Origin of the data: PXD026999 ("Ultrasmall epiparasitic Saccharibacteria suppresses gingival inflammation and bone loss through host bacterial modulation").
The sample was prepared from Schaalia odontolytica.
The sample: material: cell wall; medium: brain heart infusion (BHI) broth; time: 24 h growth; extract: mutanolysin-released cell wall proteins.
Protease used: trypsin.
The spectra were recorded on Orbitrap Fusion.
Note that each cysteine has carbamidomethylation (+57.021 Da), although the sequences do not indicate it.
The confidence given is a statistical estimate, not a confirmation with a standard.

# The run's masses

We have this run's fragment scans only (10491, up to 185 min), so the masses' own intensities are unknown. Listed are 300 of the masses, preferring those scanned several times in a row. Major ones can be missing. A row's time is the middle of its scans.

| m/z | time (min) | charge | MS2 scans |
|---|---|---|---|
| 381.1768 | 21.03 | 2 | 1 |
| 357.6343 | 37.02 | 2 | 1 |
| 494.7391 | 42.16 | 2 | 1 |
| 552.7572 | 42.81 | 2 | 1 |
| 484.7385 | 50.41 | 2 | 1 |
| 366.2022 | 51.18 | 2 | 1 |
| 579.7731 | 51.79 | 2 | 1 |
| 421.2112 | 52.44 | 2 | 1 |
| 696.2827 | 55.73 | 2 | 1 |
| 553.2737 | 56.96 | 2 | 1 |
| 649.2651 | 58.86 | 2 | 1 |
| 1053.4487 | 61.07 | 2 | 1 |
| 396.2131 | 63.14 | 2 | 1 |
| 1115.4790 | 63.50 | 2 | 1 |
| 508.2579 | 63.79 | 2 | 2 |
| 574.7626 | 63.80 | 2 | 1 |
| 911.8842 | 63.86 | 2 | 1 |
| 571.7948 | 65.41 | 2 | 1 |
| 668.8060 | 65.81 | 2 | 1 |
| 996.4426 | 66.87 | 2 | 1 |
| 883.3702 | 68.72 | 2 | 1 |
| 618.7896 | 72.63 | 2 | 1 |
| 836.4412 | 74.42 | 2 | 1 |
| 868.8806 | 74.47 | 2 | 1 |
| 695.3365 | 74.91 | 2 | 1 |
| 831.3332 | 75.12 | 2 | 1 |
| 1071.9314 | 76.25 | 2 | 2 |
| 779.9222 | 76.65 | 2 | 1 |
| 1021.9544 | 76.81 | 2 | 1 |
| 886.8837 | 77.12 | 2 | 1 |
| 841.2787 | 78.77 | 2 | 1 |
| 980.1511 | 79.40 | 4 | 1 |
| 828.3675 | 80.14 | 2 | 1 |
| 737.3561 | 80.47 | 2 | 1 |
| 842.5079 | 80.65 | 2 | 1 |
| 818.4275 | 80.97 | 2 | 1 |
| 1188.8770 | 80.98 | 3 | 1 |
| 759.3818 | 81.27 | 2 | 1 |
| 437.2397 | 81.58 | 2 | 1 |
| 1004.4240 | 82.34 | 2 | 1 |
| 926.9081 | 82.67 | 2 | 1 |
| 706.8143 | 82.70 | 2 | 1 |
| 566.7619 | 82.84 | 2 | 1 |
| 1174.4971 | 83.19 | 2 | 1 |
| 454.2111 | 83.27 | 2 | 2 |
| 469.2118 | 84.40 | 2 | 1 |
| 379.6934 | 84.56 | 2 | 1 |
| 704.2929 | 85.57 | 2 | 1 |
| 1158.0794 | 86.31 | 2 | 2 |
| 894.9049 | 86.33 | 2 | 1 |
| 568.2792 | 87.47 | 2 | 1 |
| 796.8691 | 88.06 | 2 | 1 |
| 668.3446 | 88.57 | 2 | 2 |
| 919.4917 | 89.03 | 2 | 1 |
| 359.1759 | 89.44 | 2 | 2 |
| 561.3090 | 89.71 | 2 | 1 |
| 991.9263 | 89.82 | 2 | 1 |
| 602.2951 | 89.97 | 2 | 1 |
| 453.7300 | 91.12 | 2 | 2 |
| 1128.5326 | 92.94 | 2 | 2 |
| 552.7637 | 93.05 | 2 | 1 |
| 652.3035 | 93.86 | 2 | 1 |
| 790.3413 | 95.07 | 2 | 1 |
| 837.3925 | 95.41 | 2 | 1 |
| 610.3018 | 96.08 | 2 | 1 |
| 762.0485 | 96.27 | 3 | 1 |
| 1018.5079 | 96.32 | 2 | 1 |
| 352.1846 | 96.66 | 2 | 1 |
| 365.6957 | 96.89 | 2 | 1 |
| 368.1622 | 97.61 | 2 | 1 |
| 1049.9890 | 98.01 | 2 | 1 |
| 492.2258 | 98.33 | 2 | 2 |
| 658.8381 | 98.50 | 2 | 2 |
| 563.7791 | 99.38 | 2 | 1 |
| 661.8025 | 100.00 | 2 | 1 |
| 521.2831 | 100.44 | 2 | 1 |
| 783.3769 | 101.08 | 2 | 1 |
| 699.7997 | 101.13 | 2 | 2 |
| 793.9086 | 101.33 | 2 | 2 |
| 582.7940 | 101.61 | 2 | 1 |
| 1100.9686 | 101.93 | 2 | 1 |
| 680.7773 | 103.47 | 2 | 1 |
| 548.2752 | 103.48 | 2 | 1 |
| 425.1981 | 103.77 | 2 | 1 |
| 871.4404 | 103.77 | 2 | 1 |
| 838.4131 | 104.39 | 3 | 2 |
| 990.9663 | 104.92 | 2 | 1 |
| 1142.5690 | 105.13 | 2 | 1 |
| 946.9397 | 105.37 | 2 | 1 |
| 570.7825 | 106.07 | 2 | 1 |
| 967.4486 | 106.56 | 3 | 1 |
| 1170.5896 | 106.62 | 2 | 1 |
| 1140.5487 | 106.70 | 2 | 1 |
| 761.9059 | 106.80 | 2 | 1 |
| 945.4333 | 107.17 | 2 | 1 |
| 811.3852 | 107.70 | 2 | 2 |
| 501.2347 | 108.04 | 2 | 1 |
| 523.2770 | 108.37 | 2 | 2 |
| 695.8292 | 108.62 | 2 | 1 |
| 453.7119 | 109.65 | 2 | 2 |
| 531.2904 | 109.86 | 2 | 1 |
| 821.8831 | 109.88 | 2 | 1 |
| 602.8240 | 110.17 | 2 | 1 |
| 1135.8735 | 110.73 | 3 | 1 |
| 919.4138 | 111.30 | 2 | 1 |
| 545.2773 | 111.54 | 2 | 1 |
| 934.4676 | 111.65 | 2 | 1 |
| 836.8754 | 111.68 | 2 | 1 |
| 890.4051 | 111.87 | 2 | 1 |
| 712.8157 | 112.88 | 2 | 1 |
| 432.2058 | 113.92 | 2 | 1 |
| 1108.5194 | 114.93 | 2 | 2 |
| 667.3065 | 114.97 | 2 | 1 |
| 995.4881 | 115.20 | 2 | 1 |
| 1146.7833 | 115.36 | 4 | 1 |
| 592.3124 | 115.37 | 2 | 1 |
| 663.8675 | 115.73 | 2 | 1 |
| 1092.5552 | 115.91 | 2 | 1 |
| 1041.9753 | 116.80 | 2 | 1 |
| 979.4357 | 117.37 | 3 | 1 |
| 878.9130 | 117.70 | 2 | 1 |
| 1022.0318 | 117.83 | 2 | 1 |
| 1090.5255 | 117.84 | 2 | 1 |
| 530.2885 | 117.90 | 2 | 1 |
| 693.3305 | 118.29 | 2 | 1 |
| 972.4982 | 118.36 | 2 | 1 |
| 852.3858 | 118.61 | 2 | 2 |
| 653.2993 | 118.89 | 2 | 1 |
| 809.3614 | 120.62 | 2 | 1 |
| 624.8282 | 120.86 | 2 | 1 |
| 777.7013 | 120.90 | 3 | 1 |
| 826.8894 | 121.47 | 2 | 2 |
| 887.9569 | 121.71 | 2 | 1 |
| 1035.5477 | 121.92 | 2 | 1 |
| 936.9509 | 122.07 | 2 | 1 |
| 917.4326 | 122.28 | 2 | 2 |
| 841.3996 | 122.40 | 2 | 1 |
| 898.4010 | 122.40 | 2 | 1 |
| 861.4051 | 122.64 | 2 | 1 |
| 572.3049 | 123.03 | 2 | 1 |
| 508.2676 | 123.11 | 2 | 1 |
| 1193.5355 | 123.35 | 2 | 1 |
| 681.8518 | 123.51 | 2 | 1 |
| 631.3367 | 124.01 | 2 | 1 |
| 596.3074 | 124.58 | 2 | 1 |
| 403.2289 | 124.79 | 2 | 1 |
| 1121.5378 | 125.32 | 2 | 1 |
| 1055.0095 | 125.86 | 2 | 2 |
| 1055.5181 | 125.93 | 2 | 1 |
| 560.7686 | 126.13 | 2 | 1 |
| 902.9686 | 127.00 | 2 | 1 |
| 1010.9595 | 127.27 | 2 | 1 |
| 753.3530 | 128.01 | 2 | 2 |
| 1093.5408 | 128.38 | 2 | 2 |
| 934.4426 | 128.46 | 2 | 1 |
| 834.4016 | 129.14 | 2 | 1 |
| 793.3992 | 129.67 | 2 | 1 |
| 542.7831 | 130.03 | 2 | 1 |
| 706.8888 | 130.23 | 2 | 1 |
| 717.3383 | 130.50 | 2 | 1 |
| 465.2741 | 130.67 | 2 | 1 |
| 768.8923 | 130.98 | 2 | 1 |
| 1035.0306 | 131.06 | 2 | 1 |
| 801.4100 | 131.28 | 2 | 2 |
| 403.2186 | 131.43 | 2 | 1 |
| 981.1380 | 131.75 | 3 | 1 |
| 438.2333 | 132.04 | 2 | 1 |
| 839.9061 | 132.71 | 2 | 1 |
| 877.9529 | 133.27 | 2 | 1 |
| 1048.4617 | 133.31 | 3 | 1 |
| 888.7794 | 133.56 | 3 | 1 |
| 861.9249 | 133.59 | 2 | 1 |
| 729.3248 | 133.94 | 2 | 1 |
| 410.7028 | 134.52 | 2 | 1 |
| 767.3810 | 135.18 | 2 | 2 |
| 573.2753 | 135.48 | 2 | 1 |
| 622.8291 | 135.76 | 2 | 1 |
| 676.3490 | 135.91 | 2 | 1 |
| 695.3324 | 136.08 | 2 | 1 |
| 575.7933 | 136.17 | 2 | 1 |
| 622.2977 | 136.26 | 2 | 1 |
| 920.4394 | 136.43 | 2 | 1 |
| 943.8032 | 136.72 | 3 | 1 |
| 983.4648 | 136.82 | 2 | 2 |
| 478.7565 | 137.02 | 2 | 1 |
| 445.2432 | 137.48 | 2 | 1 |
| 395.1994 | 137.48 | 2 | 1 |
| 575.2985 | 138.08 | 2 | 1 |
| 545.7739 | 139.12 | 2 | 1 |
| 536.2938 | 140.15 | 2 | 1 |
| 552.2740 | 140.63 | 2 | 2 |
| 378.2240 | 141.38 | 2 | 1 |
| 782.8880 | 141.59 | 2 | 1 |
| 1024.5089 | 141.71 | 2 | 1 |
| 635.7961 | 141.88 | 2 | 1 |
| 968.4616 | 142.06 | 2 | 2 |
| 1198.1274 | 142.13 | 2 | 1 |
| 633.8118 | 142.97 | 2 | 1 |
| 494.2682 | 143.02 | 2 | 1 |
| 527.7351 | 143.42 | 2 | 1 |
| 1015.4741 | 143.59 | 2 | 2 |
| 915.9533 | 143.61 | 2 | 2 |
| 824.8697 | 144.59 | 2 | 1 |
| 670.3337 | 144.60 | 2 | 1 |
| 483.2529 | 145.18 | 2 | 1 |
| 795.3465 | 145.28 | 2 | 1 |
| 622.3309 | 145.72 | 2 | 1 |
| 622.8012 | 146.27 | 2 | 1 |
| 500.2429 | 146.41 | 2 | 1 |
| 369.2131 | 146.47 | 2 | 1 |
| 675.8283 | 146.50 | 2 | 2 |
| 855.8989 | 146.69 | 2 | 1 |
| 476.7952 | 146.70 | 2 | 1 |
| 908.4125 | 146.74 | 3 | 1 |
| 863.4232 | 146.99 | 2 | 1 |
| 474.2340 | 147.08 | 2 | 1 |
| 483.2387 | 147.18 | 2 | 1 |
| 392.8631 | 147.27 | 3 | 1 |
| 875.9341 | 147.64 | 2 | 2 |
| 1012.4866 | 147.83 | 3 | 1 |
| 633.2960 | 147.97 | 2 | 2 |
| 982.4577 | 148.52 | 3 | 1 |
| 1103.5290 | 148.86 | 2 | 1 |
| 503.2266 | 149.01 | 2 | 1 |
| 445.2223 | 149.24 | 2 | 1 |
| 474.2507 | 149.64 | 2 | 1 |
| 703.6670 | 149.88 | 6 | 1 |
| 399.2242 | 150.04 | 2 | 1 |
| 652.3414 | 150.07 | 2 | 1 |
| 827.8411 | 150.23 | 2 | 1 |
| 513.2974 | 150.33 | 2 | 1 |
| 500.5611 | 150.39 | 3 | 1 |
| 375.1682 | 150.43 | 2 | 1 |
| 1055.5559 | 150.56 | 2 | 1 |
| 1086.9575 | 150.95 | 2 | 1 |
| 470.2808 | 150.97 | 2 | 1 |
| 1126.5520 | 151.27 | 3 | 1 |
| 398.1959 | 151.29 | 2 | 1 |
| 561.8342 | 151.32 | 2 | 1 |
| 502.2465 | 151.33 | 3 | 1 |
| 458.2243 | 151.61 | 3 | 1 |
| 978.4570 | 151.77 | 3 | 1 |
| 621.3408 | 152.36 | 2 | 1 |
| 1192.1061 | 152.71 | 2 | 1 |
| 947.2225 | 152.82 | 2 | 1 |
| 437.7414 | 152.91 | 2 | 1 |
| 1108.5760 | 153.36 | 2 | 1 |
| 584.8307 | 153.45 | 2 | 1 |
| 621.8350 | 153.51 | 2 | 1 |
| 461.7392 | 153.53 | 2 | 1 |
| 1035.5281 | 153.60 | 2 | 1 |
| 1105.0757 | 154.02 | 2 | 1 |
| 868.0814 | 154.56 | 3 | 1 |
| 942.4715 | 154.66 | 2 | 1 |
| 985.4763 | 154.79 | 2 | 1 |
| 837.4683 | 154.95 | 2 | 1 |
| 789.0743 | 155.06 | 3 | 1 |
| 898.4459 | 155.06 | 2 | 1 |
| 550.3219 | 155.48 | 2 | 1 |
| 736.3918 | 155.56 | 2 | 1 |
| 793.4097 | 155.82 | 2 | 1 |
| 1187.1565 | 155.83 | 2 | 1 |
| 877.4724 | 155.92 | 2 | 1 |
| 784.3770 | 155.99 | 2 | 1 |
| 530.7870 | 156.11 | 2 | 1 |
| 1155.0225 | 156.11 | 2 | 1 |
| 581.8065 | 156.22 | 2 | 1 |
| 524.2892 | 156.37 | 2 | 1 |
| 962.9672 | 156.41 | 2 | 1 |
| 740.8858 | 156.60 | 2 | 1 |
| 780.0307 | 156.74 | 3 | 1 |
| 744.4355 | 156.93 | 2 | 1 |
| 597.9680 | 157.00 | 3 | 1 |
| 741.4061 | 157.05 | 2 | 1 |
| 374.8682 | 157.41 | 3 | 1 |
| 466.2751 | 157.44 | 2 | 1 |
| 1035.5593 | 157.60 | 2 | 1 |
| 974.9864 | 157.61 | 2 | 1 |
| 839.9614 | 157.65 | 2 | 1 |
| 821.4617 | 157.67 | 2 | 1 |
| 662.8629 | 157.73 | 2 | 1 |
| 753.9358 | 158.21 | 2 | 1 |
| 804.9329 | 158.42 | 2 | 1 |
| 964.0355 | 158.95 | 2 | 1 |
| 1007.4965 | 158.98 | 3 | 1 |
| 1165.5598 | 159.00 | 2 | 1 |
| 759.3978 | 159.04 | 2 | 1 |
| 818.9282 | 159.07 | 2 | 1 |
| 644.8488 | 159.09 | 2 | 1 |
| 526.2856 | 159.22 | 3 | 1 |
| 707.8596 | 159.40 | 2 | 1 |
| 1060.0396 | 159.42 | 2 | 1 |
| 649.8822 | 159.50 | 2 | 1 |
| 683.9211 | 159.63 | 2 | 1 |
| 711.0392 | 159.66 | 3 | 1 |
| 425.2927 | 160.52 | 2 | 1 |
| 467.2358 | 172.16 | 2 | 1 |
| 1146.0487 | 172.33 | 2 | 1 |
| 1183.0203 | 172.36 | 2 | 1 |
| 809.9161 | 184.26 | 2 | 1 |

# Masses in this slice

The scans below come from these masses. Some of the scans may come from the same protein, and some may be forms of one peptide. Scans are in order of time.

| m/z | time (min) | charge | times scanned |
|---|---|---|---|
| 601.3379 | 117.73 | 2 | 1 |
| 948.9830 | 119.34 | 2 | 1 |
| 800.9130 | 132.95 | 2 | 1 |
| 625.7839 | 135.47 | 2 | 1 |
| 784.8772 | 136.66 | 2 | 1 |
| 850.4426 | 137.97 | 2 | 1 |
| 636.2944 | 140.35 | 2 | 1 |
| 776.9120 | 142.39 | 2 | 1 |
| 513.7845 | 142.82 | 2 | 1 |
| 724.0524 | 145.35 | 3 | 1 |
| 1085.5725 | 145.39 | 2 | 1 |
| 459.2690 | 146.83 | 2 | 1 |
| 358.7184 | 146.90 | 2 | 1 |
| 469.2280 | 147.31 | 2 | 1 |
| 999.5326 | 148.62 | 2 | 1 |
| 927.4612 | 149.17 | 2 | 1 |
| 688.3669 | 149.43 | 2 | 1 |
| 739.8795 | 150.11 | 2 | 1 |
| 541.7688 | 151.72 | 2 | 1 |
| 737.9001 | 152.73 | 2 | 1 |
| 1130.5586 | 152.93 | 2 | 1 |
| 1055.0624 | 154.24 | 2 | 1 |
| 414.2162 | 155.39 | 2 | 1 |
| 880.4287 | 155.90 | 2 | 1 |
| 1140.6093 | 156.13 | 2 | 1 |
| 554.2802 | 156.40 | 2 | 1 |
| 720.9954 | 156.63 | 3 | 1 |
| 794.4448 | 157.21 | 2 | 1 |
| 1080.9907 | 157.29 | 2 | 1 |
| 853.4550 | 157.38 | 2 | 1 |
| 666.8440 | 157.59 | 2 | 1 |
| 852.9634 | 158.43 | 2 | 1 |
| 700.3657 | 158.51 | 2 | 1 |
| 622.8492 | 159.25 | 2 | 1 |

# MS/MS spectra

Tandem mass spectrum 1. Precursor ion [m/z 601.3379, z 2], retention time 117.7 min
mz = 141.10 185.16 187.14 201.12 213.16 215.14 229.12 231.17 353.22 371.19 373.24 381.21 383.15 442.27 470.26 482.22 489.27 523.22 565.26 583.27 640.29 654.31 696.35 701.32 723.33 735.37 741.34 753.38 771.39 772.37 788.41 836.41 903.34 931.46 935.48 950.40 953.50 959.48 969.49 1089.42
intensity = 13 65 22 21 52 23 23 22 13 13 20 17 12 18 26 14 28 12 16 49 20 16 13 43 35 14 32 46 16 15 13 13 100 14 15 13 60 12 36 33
Interpretation: IVSAPDSTVTLV
Conf.: medium
Ions assigned: 185.16 is a2, 213.16 is b2, 231.17 is y2, 353.22 is b4-18, 753.38 is b8-18, 771.39 is b8, 953.50 is b10-18

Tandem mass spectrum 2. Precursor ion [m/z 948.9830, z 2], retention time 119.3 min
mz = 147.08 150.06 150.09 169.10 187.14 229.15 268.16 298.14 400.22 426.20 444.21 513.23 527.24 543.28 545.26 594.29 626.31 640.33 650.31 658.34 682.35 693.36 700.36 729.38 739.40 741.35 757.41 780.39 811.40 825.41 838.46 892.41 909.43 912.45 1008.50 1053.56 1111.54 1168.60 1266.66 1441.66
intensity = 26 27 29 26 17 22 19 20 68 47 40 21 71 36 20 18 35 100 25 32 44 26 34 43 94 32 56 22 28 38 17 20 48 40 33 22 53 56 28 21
Interpretation: TISGDALVVESPVDNPAVN
Conf.: fairly high
Ions assigned: 187.14 is a2, 268.16 is int PAV, 400.22 is y4, 426.20 is int PVDN, 527.24 is b6-18, 545.26 is b6, 594.29 is int PVDNPA, 640.33 is b7-18, 658.34 is b7, 739.40 is b8-18, 757.41 is b8, 825.41 is y8, 838.46 is b9-18, 912.45 is y9

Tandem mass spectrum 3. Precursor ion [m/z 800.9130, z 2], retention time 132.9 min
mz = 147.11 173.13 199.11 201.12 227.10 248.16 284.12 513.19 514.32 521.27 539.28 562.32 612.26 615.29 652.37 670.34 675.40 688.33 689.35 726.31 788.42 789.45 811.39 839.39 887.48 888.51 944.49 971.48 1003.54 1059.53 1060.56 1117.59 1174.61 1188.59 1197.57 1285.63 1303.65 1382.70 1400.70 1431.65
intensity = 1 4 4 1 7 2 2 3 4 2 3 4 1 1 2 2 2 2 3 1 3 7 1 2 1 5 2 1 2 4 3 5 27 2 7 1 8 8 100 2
Interpretation: SIPEGGGDVNINTVTK
Conf.: high
Ions assigned: 147.11 is y1, 173.13 is a2, 199.11 is int PE-28, 201.12 is b2, 227.10 is int PE, 248.16 is y2, 284.12 is int PEG, 513.19 is int PEGGGD, 562.32 is y5, 675.40 is y6, 789.45 is y7, 888.51 is y8, 1003.54 is y9, 1060.56 is y10, 1117.59 is y11, 1174.61 is y12, 1285.63 is y13-18, 1303.65 is y13, 1382.70 is y14-18, 1400.70 is y14

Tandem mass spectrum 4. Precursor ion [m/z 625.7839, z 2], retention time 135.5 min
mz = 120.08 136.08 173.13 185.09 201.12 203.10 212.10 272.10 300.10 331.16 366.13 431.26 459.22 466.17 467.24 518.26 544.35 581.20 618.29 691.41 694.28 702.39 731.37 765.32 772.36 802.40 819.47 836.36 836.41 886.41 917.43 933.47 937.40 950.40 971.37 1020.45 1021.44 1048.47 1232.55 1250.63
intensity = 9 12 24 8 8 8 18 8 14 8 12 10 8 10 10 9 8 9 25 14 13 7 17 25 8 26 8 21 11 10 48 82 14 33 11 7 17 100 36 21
Interpretation: TTMDAINEAER
Conf.: fairly high
Ions assigned: 185.09 is b2-18, 203.10 is b2, 459.22 is y8(2+), 618.29 is y5, 731.37 is y6, 802.40 is y7, 917.43 is y8, 1048.47 is y9

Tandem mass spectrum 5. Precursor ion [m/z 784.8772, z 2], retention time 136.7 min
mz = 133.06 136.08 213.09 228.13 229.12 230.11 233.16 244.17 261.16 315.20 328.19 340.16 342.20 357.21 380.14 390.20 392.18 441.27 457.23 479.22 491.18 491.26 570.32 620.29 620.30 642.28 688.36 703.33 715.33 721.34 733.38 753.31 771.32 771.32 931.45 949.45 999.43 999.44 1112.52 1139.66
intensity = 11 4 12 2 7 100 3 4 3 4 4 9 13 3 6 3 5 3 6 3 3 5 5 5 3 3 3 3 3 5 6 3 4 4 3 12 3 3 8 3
Interpretation: LDIVEYTDYVQPN
Conf.: high
Ions assigned: 133.06 is y1, 136.08 is immonium Y, 213.09 is y2-17, 228.13 is int VQ, 229.12 is b2, 230.11 is y2, 328.19 is int DIV, 340.16 is y3-18, 342.20 is b3, 380.14 is int YTD, 392.18 is int VEY, 441.27 is b4, 457.23 is int DIVE, 479.22 is int TDYV, 570.32 is b5, 620.30 is y5, 733.38 is b6, 931.45 is b8-18, 949.45 is b8, 999.44 is y8, 1112.52 is b9

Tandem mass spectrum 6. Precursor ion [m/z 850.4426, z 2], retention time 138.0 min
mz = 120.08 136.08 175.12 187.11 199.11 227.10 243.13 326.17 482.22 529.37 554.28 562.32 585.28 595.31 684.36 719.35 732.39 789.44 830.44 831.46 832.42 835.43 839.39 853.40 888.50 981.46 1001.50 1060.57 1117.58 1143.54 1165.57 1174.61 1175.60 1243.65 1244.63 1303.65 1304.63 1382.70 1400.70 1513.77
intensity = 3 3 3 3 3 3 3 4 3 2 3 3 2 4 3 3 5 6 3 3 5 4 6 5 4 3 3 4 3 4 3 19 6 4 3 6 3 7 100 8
Compared with scan 3, this peptide measures about 99.06 Da heavier. The peaks in common include that scan's y5, y7, y10, y11, y12, y13 and y14.
Interpretation: VSIPEGGGDVNINTVTK
Conf.: fairly high
Ions assigned: 187.11 is b2, 199.11 is int PE-28, 227.10 is int PE, 562.32 is y5, 789.44 is y7, 1060.57 is y10, 1117.58 is y11, 1174.61 is y12, 1303.65 is y13, 1382.70 is y14-18, 1400.70 is y14, 1513.77 is y15

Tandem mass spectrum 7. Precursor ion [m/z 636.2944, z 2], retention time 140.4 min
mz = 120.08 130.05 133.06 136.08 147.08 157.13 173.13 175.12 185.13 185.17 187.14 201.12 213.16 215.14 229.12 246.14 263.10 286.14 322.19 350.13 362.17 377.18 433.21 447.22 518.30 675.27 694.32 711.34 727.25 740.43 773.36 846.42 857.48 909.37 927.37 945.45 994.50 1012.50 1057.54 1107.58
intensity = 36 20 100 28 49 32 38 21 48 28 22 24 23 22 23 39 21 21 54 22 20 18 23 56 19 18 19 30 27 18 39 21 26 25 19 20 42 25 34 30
Interpretation: SLDDFDYAVIN
Conf.: medium
Ions assigned: 120.08 is immonium F, 133.06 is y1, 136.08 is immonium Y, 173.13 is a2, 201.12 is b2, 229.12 is y2-17, 246.14 is y2, 350.13 is int DYA, 675.27 is b6-18, 909.37 is b8-18, 927.37 is b8

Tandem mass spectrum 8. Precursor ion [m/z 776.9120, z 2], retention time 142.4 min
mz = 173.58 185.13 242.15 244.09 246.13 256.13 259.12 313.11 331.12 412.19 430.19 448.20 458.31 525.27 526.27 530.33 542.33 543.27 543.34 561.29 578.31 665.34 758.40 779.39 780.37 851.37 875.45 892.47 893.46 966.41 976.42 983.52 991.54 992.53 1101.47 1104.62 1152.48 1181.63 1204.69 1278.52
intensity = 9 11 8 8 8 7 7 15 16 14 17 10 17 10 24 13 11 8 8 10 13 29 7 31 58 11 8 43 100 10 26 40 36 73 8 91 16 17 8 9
Interpretation: SSSSVLVINSGSSSIK with an M+1 precursor
Conf.: fairly high
Ions assigned: 244.09 is b3-18, 331.12 is b4-18, 430.19 is b5-18, 448.20 is b5, 543.27 is b6-18, 561.29 is b6, 578.31 is y6, 665.34 is y7, 779.39 is y8, 875.45 is y9-17, 892.47 is y9, 991.54 is y10, 1104.62 is y11

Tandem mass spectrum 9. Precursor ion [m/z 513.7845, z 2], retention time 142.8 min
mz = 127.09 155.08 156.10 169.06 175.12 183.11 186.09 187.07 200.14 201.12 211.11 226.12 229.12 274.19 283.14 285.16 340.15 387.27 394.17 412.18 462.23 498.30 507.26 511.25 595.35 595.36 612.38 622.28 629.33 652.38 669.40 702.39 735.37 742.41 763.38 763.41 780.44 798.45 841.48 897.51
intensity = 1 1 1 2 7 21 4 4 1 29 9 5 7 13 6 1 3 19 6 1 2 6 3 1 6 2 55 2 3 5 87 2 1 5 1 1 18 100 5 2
Interpretation: EVEGPQLVR
Conf.: high
Ions assigned: 127.09 is int GP-28, 155.08 is int GP, 169.06 is int EG-18, 175.12 is y1, 187.07 is int EG, 201.12 is a2, 211.11 is b2-18, 226.12 is int PQ, 229.12 is b2, 274.19 is y2, 283.14 is int GPQ, 340.15 is b3-18, 387.27 is y3, 412.18 is int EGPQ, 498.30 is y4-17, 595.36 is y5-17, 612.38 is y5, 622.28 is b6-18, 652.38 is y6-17, 669.40 is y6, 735.37 is b7-18, 780.44 is y7-18, 798.45 is y7, 897.51 is y8

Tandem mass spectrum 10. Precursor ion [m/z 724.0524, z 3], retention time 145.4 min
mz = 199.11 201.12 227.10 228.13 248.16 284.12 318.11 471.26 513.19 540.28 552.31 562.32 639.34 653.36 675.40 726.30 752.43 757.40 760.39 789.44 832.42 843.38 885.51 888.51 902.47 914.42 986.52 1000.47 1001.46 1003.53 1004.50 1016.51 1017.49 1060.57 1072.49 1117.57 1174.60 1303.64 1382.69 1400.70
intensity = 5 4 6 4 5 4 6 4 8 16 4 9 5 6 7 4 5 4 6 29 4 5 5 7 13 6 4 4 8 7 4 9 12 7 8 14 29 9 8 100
Against scan 6, this peptide measures about 470.26 Da heavier. Recurring here: scan 6's y5, y7, y10, y11, y12, y13 and y14.
Interpretation: ATQGLVSIPEGGGDVNINTVTK
Conf.: high
Ions assigned: 199.11 is int PE-28, 201.12 is int SI, 227.10 is int PE, 228.13 is int NI, 248.16 is y2, 284.12 is b3-17, 471.26 is b5, 513.19 is int PEGGGD, 552.31 is b6-18, 562.32 is y5, 639.34 is b7-18, 675.40 is y6, 752.43 is b8-18, 757.40 is y15(2+), 789.44 is y7, 888.51 is y8, 986.52 is y9-17, 1003.53 is y9, 1060.57 is y10, 1117.57 is y11, 1174.60 is y12, 1303.64 is y13, 1382.69 is y14-18, 1400.70 is y14

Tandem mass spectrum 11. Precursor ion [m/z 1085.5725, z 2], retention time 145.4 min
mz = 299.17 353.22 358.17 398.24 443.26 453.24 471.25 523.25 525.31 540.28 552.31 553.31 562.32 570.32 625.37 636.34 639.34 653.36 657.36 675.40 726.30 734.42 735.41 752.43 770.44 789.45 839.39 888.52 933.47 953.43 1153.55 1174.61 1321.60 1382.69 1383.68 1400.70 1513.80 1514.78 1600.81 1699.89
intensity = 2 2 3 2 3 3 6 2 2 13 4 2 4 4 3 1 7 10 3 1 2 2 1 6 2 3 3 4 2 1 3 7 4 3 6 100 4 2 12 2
The same neutral mass as scan 10, at another charge and at about the same time. Recurring here: that scan's b5, y5, y6, y7, y8, y12 and y14.
Interpretation: ATQGLVSIPEGGGDVNINTVTK
Conf.: fairly high
Ions assigned: 299.17 is int QGL, 358.17 is b4, 398.24 is int QGLV, 443.26 is a5, 453.24 is b5-18, 471.25 is b5, 552.31 is b6-18, 562.32 is y5, 570.32 is b6, 639.34 is b7-18, 657.36 is b7, 675.40 is y6, 752.43 is b8-18, 770.44 is b8, 789.45 is y7, 888.52 is y8, 1174.61 is y12, 1382.69 is y14-18, 1383.68 is y14-17, 1400.70 is y14, 1513.80 is y15, 1600.81 is y16, 1699.89 is y17

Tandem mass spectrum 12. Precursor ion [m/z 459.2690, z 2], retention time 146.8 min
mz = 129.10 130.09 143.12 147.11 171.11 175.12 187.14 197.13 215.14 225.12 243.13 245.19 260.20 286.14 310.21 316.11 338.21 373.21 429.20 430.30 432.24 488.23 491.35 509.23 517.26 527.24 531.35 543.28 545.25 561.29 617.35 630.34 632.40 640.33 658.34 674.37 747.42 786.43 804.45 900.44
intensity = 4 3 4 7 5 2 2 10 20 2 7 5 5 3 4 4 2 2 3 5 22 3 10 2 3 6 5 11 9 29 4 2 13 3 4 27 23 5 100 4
Interpretation: IGDTTGLIK
Conf.: high
Ions assigned: 129.10 is y1-18, 130.09 is y1-17, 143.12 is a2, 147.11 is y1, 171.11 is b2, 260.20 is y2, 286.14 is b3, 373.21 is int TTGL, 430.30 is y4, 488.23 is b5, 517.26 is a6, 527.24 is b6-18, 531.35 is y5, 545.25 is b6, 630.34 is a7, 632.40 is y6, 640.33 is b7-18, 658.34 is b7, 747.42 is y7, 786.43 is y8-18, 804.45 is y8

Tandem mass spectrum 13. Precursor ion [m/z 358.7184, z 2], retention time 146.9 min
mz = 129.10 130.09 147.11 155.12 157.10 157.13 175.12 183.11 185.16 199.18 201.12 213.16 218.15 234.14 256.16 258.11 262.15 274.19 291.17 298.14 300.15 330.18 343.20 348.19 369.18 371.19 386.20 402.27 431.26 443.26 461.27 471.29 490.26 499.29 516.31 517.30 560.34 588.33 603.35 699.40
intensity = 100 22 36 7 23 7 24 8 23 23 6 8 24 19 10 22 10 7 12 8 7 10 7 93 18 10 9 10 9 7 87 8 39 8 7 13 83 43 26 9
Interpretation: KADAIAK
Conf.: high
Ions assigned: 129.10 is y1-18, 130.09 is y1-17, 147.11 is y1, 183.11 is b2-17, 201.12 is y2-17, 218.15 is y2, 256.16 is int AIA, 258.11 is int ADA, 298.14 is b3-17, 300.15 is int DAI, 369.18 is b4-17, 371.19 is int ADAI, 386.20 is b4, 402.27 is y4, 471.29 is a5, 499.29 is b5, 517.30 is y5, 588.33 is y6

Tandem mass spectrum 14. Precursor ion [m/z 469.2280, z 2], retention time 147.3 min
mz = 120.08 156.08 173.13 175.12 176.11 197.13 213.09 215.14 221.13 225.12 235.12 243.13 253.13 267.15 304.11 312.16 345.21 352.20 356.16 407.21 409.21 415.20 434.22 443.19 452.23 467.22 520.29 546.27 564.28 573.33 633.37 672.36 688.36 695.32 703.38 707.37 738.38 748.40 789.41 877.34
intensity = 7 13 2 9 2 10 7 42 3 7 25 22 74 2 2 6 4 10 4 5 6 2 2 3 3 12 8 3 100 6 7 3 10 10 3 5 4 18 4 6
Interpretation: ELMPDVPH
Conf.: high
Ions assigned: 156.08 is y1, 197.13 is int VP, 213.09 is int PD, 215.14 is a2, 225.12 is b2-18, 235.12 is y2-18, 243.13 is b2, 253.13 is y2, 312.16 is int PDV, 352.20 is y3, 356.16 is b3-18, 409.21 is int PDVP, 443.19 is int MPDV, 467.22 is y4, 546.27 is y5-18, 564.28 is y5, 695.32 is y6

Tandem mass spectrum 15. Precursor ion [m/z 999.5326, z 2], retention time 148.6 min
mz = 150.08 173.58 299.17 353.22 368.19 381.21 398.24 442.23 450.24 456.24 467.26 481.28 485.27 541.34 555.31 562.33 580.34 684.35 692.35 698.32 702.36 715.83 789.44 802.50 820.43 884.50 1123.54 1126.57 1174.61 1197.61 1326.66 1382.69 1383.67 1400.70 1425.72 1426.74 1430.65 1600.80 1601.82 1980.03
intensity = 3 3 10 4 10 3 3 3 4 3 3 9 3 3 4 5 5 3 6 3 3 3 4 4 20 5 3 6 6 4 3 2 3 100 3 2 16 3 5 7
Relative to scan 11, the neutral mass is about 172.08 Da lighter. Recurring here: scan 11's y5, y7, y12, y14 and y16. Moved by the same mass: that scan's b5 to 299.17 (b3 here), b6 to 398.24 (b4 here), b7 to 485.27 (b5 here).
Interpretation: QGLVSIPEGGGDVNINTVTK
Conf.: fairly high
Ions assigned: 299.17 is b3, 381.21 is b4-17, 398.24 is b4, 442.23 is int DVNI, 467.26 is b5-18, 485.27 is b5, 562.33 is y5, 580.34 is b6-18, 692.35 is y14-17(2+), 789.44 is y7, 1174.61 is y12, 1382.69 is y14-18, 1383.67 is y14-17, 1400.70 is y14, 1600.80 is y16

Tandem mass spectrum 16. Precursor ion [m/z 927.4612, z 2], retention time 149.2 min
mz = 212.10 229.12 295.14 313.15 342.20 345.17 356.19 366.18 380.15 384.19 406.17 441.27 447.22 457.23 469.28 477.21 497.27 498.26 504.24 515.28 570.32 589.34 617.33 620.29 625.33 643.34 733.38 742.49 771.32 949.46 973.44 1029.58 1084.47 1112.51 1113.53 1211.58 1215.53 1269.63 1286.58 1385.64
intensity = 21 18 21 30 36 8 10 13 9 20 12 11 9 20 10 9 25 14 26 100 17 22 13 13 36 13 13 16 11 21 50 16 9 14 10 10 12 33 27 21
Relative to scan 5, this peptide measures about 285.17 Da heavier. Shared peaks include scan 5's b2, b3, b4, b5, b6, b8 and b9. Shifted by that mass: that scan's y2 to 515.28 (y5 here).
Interpretation: LDIVEYTDYVQPNTAL
Conf.: high
Ions assigned: 212.10 is int PN, 229.12 is b2, 295.14 is int PNT-18, 313.15 is int PNT, 342.20 is b3, 380.15 is int YTD, 384.19 is int PNTA, 441.27 is b4, 457.23 is int DIVE, 497.27 is y5-18, 498.26 is y5-17, 515.28 is y5, 570.32 is b5, 625.33 is y6-18, 643.34 is y6, 733.38 is b6, 949.46 is b8, 1112.51 is b9, 1211.58 is b10

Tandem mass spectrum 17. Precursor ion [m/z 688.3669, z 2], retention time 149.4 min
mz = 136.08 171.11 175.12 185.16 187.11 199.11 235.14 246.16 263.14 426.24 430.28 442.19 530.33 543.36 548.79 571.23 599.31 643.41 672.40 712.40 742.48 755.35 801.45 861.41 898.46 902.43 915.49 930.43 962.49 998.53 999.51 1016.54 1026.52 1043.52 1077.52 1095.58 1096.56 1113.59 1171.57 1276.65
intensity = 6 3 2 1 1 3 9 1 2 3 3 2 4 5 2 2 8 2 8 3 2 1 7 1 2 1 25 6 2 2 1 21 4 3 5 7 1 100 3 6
Interpretation: VYPTNEELAIAR
Conf.: high
Ions assigned: 136.08 is immonium Y, 171.11 is int PT-28, 175.12 is y1, 199.11 is int PT, 235.14 is a2, 246.16 is y2, 263.14 is b2, 430.28 is y4, 442.19 is int PTNE, 543.36 is y5, 548.79 is y10-17(2+), 571.23 is int PTNEE, 672.40 is y6, 801.45 is y7, 898.46 is y8-17, 915.49 is y8, 998.53 is y9-18, 999.51 is y9-17, 1016.54 is y9, 1095.58 is y10-18, 1096.56 is y10-17, 1113.59 is y10, 1276.65 is y11

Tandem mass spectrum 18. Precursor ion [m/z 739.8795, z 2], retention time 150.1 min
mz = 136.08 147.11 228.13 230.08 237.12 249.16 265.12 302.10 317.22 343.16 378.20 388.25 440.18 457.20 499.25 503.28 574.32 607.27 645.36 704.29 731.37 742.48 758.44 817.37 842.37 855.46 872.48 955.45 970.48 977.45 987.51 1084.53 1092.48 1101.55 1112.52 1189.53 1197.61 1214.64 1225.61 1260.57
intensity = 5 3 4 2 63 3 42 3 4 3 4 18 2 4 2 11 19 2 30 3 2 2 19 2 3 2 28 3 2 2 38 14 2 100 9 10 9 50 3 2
Interpretation: TYINDNLAADAGIK
Conf.: high
Ions assigned: 136.08 is immonium Y, 147.11 is y1, 228.13 is int IN, 230.08 is int ND, 237.12 is a2, 265.12 is b2, 317.22 is y3, 343.16 is int IND, 378.20 is b3, 388.25 is y4, 457.20 is int INDN, 503.28 is y5, 574.32 is y6, 607.27 is b5, 645.36 is y7, 704.29 is b6-17, 731.37 is precursor-17(2+), 758.44 is y8, 817.37 is b7-17, 855.46 is y9-17, 872.48 is y9, 970.48 is y10-17, 987.51 is y10, 1084.53 is y11-17, 1101.55 is y11, 1197.61 is y12-17, 1214.64 is y12

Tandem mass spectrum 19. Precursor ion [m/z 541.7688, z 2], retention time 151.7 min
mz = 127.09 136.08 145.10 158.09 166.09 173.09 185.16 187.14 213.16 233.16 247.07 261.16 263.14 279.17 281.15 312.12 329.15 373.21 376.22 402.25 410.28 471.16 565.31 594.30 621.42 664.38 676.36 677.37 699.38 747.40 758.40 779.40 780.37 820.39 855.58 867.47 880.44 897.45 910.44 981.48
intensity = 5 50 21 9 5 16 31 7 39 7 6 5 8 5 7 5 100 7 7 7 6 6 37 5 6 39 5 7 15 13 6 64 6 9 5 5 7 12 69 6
Interpretation: TAMDVYINR
Conf.: high
Ions assigned: 136.08 is immonium Y, 145.10 is a2, 158.09 is y1-17, 173.09 is b2, 247.07 is int MD, 263.14 is int VY, 376.22 is int VYI, 402.25 is y3, 565.31 is y4, 664.38 is y5, 779.40 is y6, 910.44 is y7, 981.48 is y8

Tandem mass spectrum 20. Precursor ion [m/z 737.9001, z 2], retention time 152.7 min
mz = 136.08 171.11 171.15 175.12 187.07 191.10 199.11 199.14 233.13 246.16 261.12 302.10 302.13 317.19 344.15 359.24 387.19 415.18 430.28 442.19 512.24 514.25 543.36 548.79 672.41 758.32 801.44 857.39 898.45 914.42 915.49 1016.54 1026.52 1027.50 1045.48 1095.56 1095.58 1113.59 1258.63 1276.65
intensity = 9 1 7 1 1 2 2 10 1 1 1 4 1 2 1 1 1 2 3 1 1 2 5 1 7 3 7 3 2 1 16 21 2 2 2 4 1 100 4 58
Against scan 17, this peptide measures about 99.07 Da heavier. The peaks in common include scan 17's y4, y5, y6, y7, y8, y9, y10 and y11.
Interpretation: VVYPTNEELAIAR
Conf.: high
Ions assigned: 136.08 is immonium Y, 171.11 is int PT-28, 171.15 is a2, 175.12 is y1, 199.11 is int PT, 199.14 is b2, 233.13 is int YP-28, 246.16 is y2, 261.12 is int YP, 359.24 is y3, 430.28 is y4, 442.19 is int PTNE, 543.36 is y5, 548.79 is y10-17(2+), 672.41 is y6, 801.44 is y7, 914.42 is b8-18, 915.49 is y8, 1016.54 is y9, 1027.50 is b9-18, 1095.58 is y10-18, 1113.59 is y10, 1258.63 is y11-18, 1276.65 is y11

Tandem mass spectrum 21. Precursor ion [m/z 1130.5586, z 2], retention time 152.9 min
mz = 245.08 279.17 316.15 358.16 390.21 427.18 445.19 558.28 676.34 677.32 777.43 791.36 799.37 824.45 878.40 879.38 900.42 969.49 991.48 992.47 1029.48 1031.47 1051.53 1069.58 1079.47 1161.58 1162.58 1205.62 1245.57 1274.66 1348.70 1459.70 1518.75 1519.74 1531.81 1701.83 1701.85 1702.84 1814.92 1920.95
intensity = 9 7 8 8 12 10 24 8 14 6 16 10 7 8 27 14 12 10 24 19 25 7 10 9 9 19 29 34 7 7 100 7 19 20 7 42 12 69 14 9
Interpretation: SLDELPDGGTIGIISDTANQSR with an M+1 precursor
Conf.: fairly high
Ions assigned: 316.15 is b3, 358.16 is int LDE, 390.21 is y3, 427.18 is b4-18, 445.19 is b4, 558.28 is b5, 676.34 is y6, 791.36 is y7, 878.40 is y8, 991.48 is y9, 1161.58 is y11, 1274.66 is y12, 1701.85 is y17, 1702.84 is y17+i, 1814.92 is y18

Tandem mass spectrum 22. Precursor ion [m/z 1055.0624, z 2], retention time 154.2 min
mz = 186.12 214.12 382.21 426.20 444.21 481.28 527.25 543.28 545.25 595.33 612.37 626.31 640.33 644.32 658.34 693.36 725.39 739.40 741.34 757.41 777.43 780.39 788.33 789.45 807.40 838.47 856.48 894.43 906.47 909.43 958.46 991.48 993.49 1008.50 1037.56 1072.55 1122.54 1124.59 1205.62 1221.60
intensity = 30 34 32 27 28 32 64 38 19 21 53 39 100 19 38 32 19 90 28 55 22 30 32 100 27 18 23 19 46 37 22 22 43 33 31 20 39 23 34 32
Against scan 2, the neutral mass is about 212.16 Da heavier. Recurring here: scan 2's b6, b7 and b8. Shifted by that mass: scan 2's y4 to 612.37 (y6 here), y8 to 1037.56 (y10 here), y9 to 1124.59 (y11 here).
Interpretation: TISGDALVVESPVDNPAVNVL
Conf.: fairly high
Ions assigned: 382.21 is int NPAV, 426.20 is int PVDN, 481.28 is int PAVNV, 527.25 is b6-18, 545.25 is b6, 612.37 is y6, 640.33 is b7-18, 658.34 is b7, 739.40 is b8-18, 757.41 is b8, 838.47 is b9-18, 856.48 is b9, 1037.56 is y10, 1072.55 is b11, 1124.59 is y11

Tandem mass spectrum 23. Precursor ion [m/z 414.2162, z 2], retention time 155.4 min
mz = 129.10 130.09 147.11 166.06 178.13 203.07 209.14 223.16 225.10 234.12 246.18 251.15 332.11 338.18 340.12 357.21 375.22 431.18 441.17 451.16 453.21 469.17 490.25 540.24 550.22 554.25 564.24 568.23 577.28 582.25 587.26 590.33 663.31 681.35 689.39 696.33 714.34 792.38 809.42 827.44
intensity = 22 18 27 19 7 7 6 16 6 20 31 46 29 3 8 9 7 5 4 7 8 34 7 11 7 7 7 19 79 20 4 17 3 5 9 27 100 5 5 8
Interpretation: LHSDEVK
Conf.: high
Ions assigned: 129.10 is y1-18, 130.09 is y1-17, 147.11 is y1, 203.07 is int SD, 223.16 is a2, 225.10 is int HS, 246.18 is y2, 251.15 is b2, 332.11 is int SDE, 338.18 is b3, 340.12 is int HSD, 357.21 is y3-18, 375.22 is y3, 431.18 is int SDEV, 453.21 is b4, 469.17 is int HSDE, 490.25 is y4, 554.25 is a5, 564.24 is b5-18, 577.28 is y5, 582.25 is b5, 663.31 is b6-18, 696.33 is y6-18, 714.34 is y6

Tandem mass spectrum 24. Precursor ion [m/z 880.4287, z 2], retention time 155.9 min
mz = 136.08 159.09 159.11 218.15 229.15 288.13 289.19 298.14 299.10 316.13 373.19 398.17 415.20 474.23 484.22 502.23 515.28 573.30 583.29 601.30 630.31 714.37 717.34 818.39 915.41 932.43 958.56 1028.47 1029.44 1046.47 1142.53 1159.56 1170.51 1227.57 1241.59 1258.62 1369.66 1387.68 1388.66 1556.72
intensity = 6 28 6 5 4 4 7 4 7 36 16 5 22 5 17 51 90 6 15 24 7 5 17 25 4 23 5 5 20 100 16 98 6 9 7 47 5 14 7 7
Interpretation: SVWEVINNTSDPEAAK
Conf.: high
Ions assigned: 159.09 is immonium W, 159.11 is a2, 218.15 is y2, 288.13 is int WE-28, 289.19 is y3, 298.14 is int PEA, 316.13 is int WE, 373.19 is b3, 415.20 is int VWE, 474.23 is a4, 484.22 is b4-18, 502.23 is b4, 515.28 is y5, 573.30 is a5, 583.29 is b5-18, 601.30 is b5, 630.31 is y6, 717.34 is y7, 818.39 is y8, 915.41 is y9-17, 932.43 is y9, 1028.47 is y10-18, 1029.44 is y10-17, 1046.47 is y10, 1142.53 is y11-17, 1159.56 is y11, 1227.57 is b11-18, 1241.59 is y12-17, 1258.62 is y12, 1369.66 is y13-18, 1387.68 is y13, 1556.72 is y14-17

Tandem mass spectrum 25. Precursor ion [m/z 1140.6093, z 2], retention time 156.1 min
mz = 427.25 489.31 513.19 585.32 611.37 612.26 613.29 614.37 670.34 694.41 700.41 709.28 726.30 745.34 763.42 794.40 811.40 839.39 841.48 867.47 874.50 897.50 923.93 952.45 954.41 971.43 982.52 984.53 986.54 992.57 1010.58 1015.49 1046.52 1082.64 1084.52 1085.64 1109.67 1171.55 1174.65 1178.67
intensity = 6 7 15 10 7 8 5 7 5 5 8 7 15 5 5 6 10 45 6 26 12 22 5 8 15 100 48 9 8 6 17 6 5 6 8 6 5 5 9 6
Interpretation: ALELLATQGLVSIPEGGGDVNIN
Conf.: fairly high
Ions assigned: 427.25 is b4, 513.19 is int PEGGGD, 611.37 is b6, 613.29 is y6-18, 694.41 is b7-18, 745.34 is y8, 897.50 is b9, 954.41 is y10-17, 971.43 is y10, 992.57 is b10-18, 1010.58 is b10, 1084.52 is y11, 1109.67 is b11, 1171.55 is y12, 1178.67 is b12-18

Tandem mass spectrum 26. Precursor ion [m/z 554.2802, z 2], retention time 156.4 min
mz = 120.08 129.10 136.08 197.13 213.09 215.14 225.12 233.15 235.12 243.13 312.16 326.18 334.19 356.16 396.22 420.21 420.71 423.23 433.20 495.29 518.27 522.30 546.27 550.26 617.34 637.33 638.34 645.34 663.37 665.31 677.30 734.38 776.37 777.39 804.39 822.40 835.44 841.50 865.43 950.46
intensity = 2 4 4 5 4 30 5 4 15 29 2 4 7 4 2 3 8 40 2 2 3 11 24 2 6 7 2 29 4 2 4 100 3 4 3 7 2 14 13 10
Compared with scan 14, this peptide measures about 170.10 Da heavier. Recurring here: that scan's b2. Shifted by that mass: that scan's y1 to 326.18 (y3 here), y2 to 423.23 (y4 here), y3 to 522.30 (y5 here), y4 to 637.33 (y6 here), y5 to 734.38 (y7 here).
Interpretation: ELMPDVPHVA
Conf.: high
Ions assigned: 197.13 is int VP, 213.09 is int PD, 215.14 is a2, 225.12 is b2-18, 235.12 is int PH, 243.13 is b2, 312.16 is int PDV, 326.18 is y3, 334.19 is int VPH, 356.16 is b3-18, 423.23 is y4, 522.30 is y5, 546.27 is int PDVPH, 637.33 is y6, 645.34 is int PDVPHV, 734.38 is y7, 865.43 is y8

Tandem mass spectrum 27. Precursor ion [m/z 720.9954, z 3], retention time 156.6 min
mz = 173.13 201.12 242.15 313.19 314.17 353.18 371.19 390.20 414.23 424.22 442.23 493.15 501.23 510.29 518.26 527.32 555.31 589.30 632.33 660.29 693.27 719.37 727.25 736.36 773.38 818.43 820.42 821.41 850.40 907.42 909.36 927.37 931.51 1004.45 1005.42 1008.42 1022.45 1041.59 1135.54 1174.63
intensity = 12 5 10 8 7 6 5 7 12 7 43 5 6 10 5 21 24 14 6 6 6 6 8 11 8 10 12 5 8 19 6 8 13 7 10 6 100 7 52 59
Interpretation: SLDDFDYAVIN[+0.9840]GNFAQEGGK
Conf.: fairly high
Ions assigned: 173.13 is a2, 201.12 is b2, 390.20 is y4, 493.15 is int DDFD, 501.23 is y5-17, 518.26 is y5, 589.30 is y6, 693.27 is b6, 736.36 is y7, 850.40 is y8, 907.42 is y9, 909.36 is b8-18, 927.37 is b8, 1004.45 is y10-18, 1005.42 is y10-17, 1008.42 is b9-18, 1022.45 is y10, 1135.54 is y11

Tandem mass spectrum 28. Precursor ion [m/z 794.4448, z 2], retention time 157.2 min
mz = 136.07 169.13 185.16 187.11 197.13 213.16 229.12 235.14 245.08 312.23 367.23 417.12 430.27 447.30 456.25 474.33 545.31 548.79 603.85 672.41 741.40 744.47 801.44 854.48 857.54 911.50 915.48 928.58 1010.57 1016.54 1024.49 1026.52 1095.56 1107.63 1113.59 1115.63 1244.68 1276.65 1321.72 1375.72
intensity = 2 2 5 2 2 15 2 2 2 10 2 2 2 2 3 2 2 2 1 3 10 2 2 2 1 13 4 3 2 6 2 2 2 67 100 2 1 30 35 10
Compared with scan 20, this peptide measures about 113.09 Da heavier. Shared peaks include that scan's y4, y6, y7, y8, y9, y10 and y11. Moved by the same mass: that scan's b2 to 312.23 (b3 here).
Interpretation: LVVYPTNEELAIAR
Conf.: high
Ions assigned: 136.07 is immonium Y, 185.16 is a2, 213.16 is b2, 312.23 is b3, 430.27 is y4, 548.79 is y10-17(2+), 672.41 is y6, 801.44 is y7, 915.48 is y8, 1016.54 is y9, 1113.59 is y10, 1276.65 is y11, 1375.72 is y12

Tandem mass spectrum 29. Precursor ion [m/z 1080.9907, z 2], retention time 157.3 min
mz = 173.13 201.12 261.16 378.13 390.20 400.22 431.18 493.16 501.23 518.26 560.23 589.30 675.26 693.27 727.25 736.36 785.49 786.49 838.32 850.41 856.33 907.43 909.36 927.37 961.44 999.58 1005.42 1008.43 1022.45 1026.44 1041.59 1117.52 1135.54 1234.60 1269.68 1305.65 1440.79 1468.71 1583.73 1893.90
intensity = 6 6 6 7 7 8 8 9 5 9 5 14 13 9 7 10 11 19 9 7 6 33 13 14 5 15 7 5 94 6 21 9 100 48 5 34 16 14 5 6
The same neutral mass as scan 27, at another charge. Recurring here: scan 27's y4, y5, y6, y7, y8, y9, y10 and y11.
Interpretation: SLDDFDYAVIN[+0.9840]GNFAQEGGK
Conf.: high
Ions assigned: 173.13 is a2, 201.12 is b2, 261.16 is y3, 378.13 is int DDF, 390.20 is y4, 431.18 is b4, 493.16 is int DDFD, 501.23 is y5-17, 518.26 is y5, 560.23 is b5-18, 589.30 is y6, 675.26 is b6-18, 693.27 is b6, 736.36 is y7, 838.32 is b7-18, 850.41 is y8, 856.33 is b7, 907.43 is y9, 909.36 is b8-18, 927.37 is b8, 1005.42 is y10-17, 1008.43 is b9-18, 1022.45 is y10, 1026.44 is b9, 1117.52 is y11-18, 1135.54 is y11, 1234.60 is y12, 1305.65 is y13, 1468.71 is y14, 1583.73 is y15

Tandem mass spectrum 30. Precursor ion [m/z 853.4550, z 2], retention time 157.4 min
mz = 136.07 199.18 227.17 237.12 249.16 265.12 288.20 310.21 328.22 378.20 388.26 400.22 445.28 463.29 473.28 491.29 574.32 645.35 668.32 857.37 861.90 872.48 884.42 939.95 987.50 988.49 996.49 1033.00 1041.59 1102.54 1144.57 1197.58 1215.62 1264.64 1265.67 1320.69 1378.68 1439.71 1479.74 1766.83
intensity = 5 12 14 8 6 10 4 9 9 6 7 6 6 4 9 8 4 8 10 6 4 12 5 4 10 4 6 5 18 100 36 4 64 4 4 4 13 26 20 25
Against scan 18, the neutral mass is about 227.15 Da heavier. Recurring here: that scan's y4, y6, y7, y9 and y10.
Interpretation: ILTYIN[+0.9840]DNLAADAGIK
Conf.: fairly high
Ions assigned: 136.07 is immonium Y, 199.18 is a2, 227.17 is b2, 237.12 is int TY-28, 265.12 is int TY, 310.21 is b3-18, 328.22 is b3, 378.20 is int LTY, 388.26 is y4, 463.29 is a4, 473.28 is b4-18, 491.29 is b4, 574.32 is y6, 645.35 is y7, 872.48 is y9, 987.50 is y10, 1102.54 is y11, 1215.62 is y12, 1378.68 is y13, 1479.74 is y14

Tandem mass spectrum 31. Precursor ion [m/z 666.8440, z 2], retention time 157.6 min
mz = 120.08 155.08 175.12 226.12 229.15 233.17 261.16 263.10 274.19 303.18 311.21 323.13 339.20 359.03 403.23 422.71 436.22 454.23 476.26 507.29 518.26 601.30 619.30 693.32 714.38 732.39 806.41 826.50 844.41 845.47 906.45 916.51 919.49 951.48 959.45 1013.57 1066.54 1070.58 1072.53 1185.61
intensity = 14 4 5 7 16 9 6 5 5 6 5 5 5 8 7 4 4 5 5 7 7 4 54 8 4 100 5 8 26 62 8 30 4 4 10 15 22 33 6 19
Interpretation: FDGPALITDEVR
Conf.: high
Ions assigned: 120.08 is immonium F, 155.08 is int GP, 175.12 is y1, 226.12 is int GPA, 263.10 is b2, 274.19 is y2, 339.20 is int GPAL, 403.23 is y3, 507.29 is y9(2+), 518.26 is y4, 601.30 is b6, 619.30 is y5, 714.38 is b7, 732.39 is y6, 845.47 is y7, 916.51 is y8, 1013.57 is y9, 1070.58 is y10, 1185.61 is y11

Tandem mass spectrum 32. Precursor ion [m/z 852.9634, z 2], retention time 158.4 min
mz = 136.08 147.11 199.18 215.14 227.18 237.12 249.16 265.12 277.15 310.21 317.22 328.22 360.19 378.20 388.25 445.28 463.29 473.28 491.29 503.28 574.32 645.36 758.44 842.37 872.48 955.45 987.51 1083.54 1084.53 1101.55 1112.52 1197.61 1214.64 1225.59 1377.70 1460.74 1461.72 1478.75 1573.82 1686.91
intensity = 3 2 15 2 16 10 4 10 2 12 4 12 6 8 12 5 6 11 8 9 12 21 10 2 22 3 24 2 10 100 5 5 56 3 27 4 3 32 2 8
Compared with scan 30, this peptide measures about 0.98 Da lighter. Recurring here: that scan's b2, b3, b4, y4, y6, y7, y9 and y10. Shifted by that mass: scan 30's y11 to 1101.55, y12 to 1214.64, y13 to 1377.70, y14 to 1478.75.
Interpretation: ILTYINDNLAADAGIK
Conf.: high
Ions assigned: 136.08 is immonium Y, 147.11 is y1, 199.18 is a2, 215.14 is int LT, 227.18 is b2, 237.12 is int TY-28, 249.16 is int YI-28, 265.12 is int TY, 277.15 is int YI, 310.21 is b3-18, 317.22 is y3, 328.22 is b3, 360.19 is int LTY-18, 378.20 is int LTY, 388.25 is y4, 463.29 is a4, 473.28 is b4-18, 491.29 is b4, 503.28 is y5, 574.32 is y6, 645.36 is y7, 758.44 is y8, 872.48 is y9, 987.51 is y10, 1083.54 is y11-18, 1084.53 is y11-17, 1101.55 is y11, 1197.61 is y12-17, 1214.64 is y12, 1377.70 is y13, 1460.74 is y14-18, 1461.72 is y14-17, 1478.75 is y14, 1573.82 is y15-18

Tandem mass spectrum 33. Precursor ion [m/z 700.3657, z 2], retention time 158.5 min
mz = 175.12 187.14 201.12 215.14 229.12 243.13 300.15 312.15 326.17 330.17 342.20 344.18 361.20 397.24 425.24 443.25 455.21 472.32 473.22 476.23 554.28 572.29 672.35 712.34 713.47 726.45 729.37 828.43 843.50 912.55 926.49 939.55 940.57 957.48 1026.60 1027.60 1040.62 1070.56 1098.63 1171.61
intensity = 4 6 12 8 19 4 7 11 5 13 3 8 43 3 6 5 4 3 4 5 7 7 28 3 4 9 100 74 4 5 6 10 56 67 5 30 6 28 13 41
Interpretation: VETLEVGPVDWR
Conf.: high
Ions assigned: 175.12 is y1, 187.14 is int TL-28, 201.12 is a2, 215.14 is int TL, 229.12 is b2, 243.13 is int LE, 312.15 is b3-18, 326.17 is int ETL-18, 330.17 is b3, 342.20 is int LEV, 344.18 is int ETL, 361.20 is y2, 425.24 is b4-18, 443.25 is b4, 473.22 is int ETLE, 476.23 is y3, 554.28 is b5-18, 572.29 is b5, 672.35 is y5, 712.34 is y6-17, 729.37 is y6, 828.43 is y7, 957.48 is y8, 1070.56 is y9, 1171.61 is y10

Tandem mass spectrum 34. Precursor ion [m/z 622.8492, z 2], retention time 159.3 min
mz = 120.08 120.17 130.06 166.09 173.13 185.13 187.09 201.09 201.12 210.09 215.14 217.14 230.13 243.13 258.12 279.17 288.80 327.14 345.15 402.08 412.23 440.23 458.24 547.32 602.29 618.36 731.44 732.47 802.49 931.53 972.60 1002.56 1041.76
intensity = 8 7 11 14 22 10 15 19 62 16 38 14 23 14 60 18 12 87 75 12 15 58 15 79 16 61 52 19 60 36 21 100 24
Interpretation: ELAEALAPFGVK
Conf.: high
Ions assigned: 120.08 is immonium F, 185.13 is int LA, 201.09 is int AE, 215.14 is a2, 243.13 is b2, 547.32 is y5, 618.36 is y6, 731.44 is y7, 802.49 is y8, 931.53 is y9, 1002.56 is y10

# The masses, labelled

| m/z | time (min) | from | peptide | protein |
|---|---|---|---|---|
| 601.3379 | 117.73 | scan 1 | IVSAPDSTVTLV (uncertain) | ackA, if the peptide is right |
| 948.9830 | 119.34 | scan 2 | TISGDALVVESPVDNPAVN | Lipoprotein (A0A0V8RZE3) |
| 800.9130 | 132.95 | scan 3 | SIPEGGGDVNINTVTK | Lipoprotein (A0A0V8RZE3) |
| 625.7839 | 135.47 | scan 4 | TTMDAINEAER | Uncharacterized protein (A0A0V8RZ67) |
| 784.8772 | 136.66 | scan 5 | LDIVEYTDYVQPN | Lipoprotein (A0A0V8RZE3) |
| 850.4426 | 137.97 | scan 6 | VSIPEGGGDVNINTVTK | Lipoprotein (A0A0V8RZE3) |
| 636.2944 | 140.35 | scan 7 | SLDDFDYAVIN (uncertain) | Lipoprotein (A0A0V8RZE3), if the peptide is right |
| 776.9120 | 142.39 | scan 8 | SSSSVLVINSGSSSIK with an M+1 precursor | ackA |
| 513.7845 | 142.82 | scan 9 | EVEGPQLVR | Lipoprotein (A0A0V8RZE3) |
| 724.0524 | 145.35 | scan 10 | ATQGLVSIPEGGGDVNINTVTK | Lipoprotein (A0A0V8RZE3) |
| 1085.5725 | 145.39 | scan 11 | ATQGLVSIPEGGGDVNINTVTK | Lipoprotein (A0A0V8RZE3) |
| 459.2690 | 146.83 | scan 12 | IGDTTGLIK | ackA |
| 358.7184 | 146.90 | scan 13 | KADAIAK | Lipoprotein (A0A0V8RZE3) |
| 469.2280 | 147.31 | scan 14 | ELMPDVPH | ackA |
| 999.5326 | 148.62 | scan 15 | QGLVSIPEGGGDVNINTVTK | Lipoprotein (A0A0V8RZE3) |
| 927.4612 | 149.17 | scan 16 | LDIVEYTDYVQPNTAL | Lipoprotein (A0A0V8RZE3) |
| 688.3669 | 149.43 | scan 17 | VYPTNEELAIAR | ackA |
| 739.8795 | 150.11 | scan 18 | TYINDNLAADAGIK | Lipoprotein (A0A0V8RZE3) |
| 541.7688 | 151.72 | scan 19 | TAMDVYINR | ackA |
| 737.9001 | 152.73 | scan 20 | VVYPTNEELAIAR | ackA |
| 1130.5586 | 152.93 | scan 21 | SLDELPDGGTIGIISDTANQSR with an M+1 precursor | Lipoprotein (A0A0V8RZE3) |
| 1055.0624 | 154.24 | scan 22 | TISGDALVVESPVDNPAVNVL | Lipoprotein (A0A0V8RZE3) |
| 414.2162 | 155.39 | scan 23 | LHSDEVK | Lipoprotein (A0A0V8RZE3) |
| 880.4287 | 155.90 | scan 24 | SVWEVINNTSDPEAAK | ackA |
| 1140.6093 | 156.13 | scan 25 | ALELLATQGLVSIPEGGGDVNIN | Lipoprotein (A0A0V8RZE3) |
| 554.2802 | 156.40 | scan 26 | ELMPDVPHVA | ackA |
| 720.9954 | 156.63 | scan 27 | SLDDFDYAVIN[+0.9840]GNFAQEGGK | Lipoprotein (A0A0V8RZE3) |
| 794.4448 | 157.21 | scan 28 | LVVYPTNEELAIAR | ackA |
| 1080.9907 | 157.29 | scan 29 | SLDDFDYAVIN[+0.9840]GNFAQEGGK | Lipoprotein (A0A0V8RZE3) |
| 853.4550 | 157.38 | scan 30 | ILTYIN[+0.9840]DNLAADAGIK | Lipoprotein (A0A0V8RZE3) |
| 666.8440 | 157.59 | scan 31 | FDGPALITDEVR | ackA |
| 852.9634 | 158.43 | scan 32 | ILTYINDNLAADAGIK | Lipoprotein (A0A0V8RZE3) |
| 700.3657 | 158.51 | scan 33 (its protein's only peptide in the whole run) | VETLEVGPVDWR | DUF2249 domain-containing protein (A0A857A7N1) (rests on one peptide) |
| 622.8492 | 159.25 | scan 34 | ELAEALAPFGVK | ackA |

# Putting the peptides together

- Scans 2, 3, 5, 6, 9, 10, 11, 13, 15, 16, 18, 21, 22, 23, 25, 27, 29, 30 and 32: 16 peptides of Lipoprotein (APY09_03585, A0A0V8RZE3). These scans cover residues 53-84, 131-179, 187-236, 244-250 and 255-261 of its 277 residues. Scan 7 may belong here too.
- Scans 8, 12, 14, 17, 19, 20, 24, 26, 28, 31 and 34: 11 peptides of Acetate kinase (ackA, A0A0V8RXX7). These scans cover residues 2-17, 37-45, 99-110, 136-145, 283-298, 302-310, 344-355 and 380-393 of its 399 residues. Scan 1 may belong here too.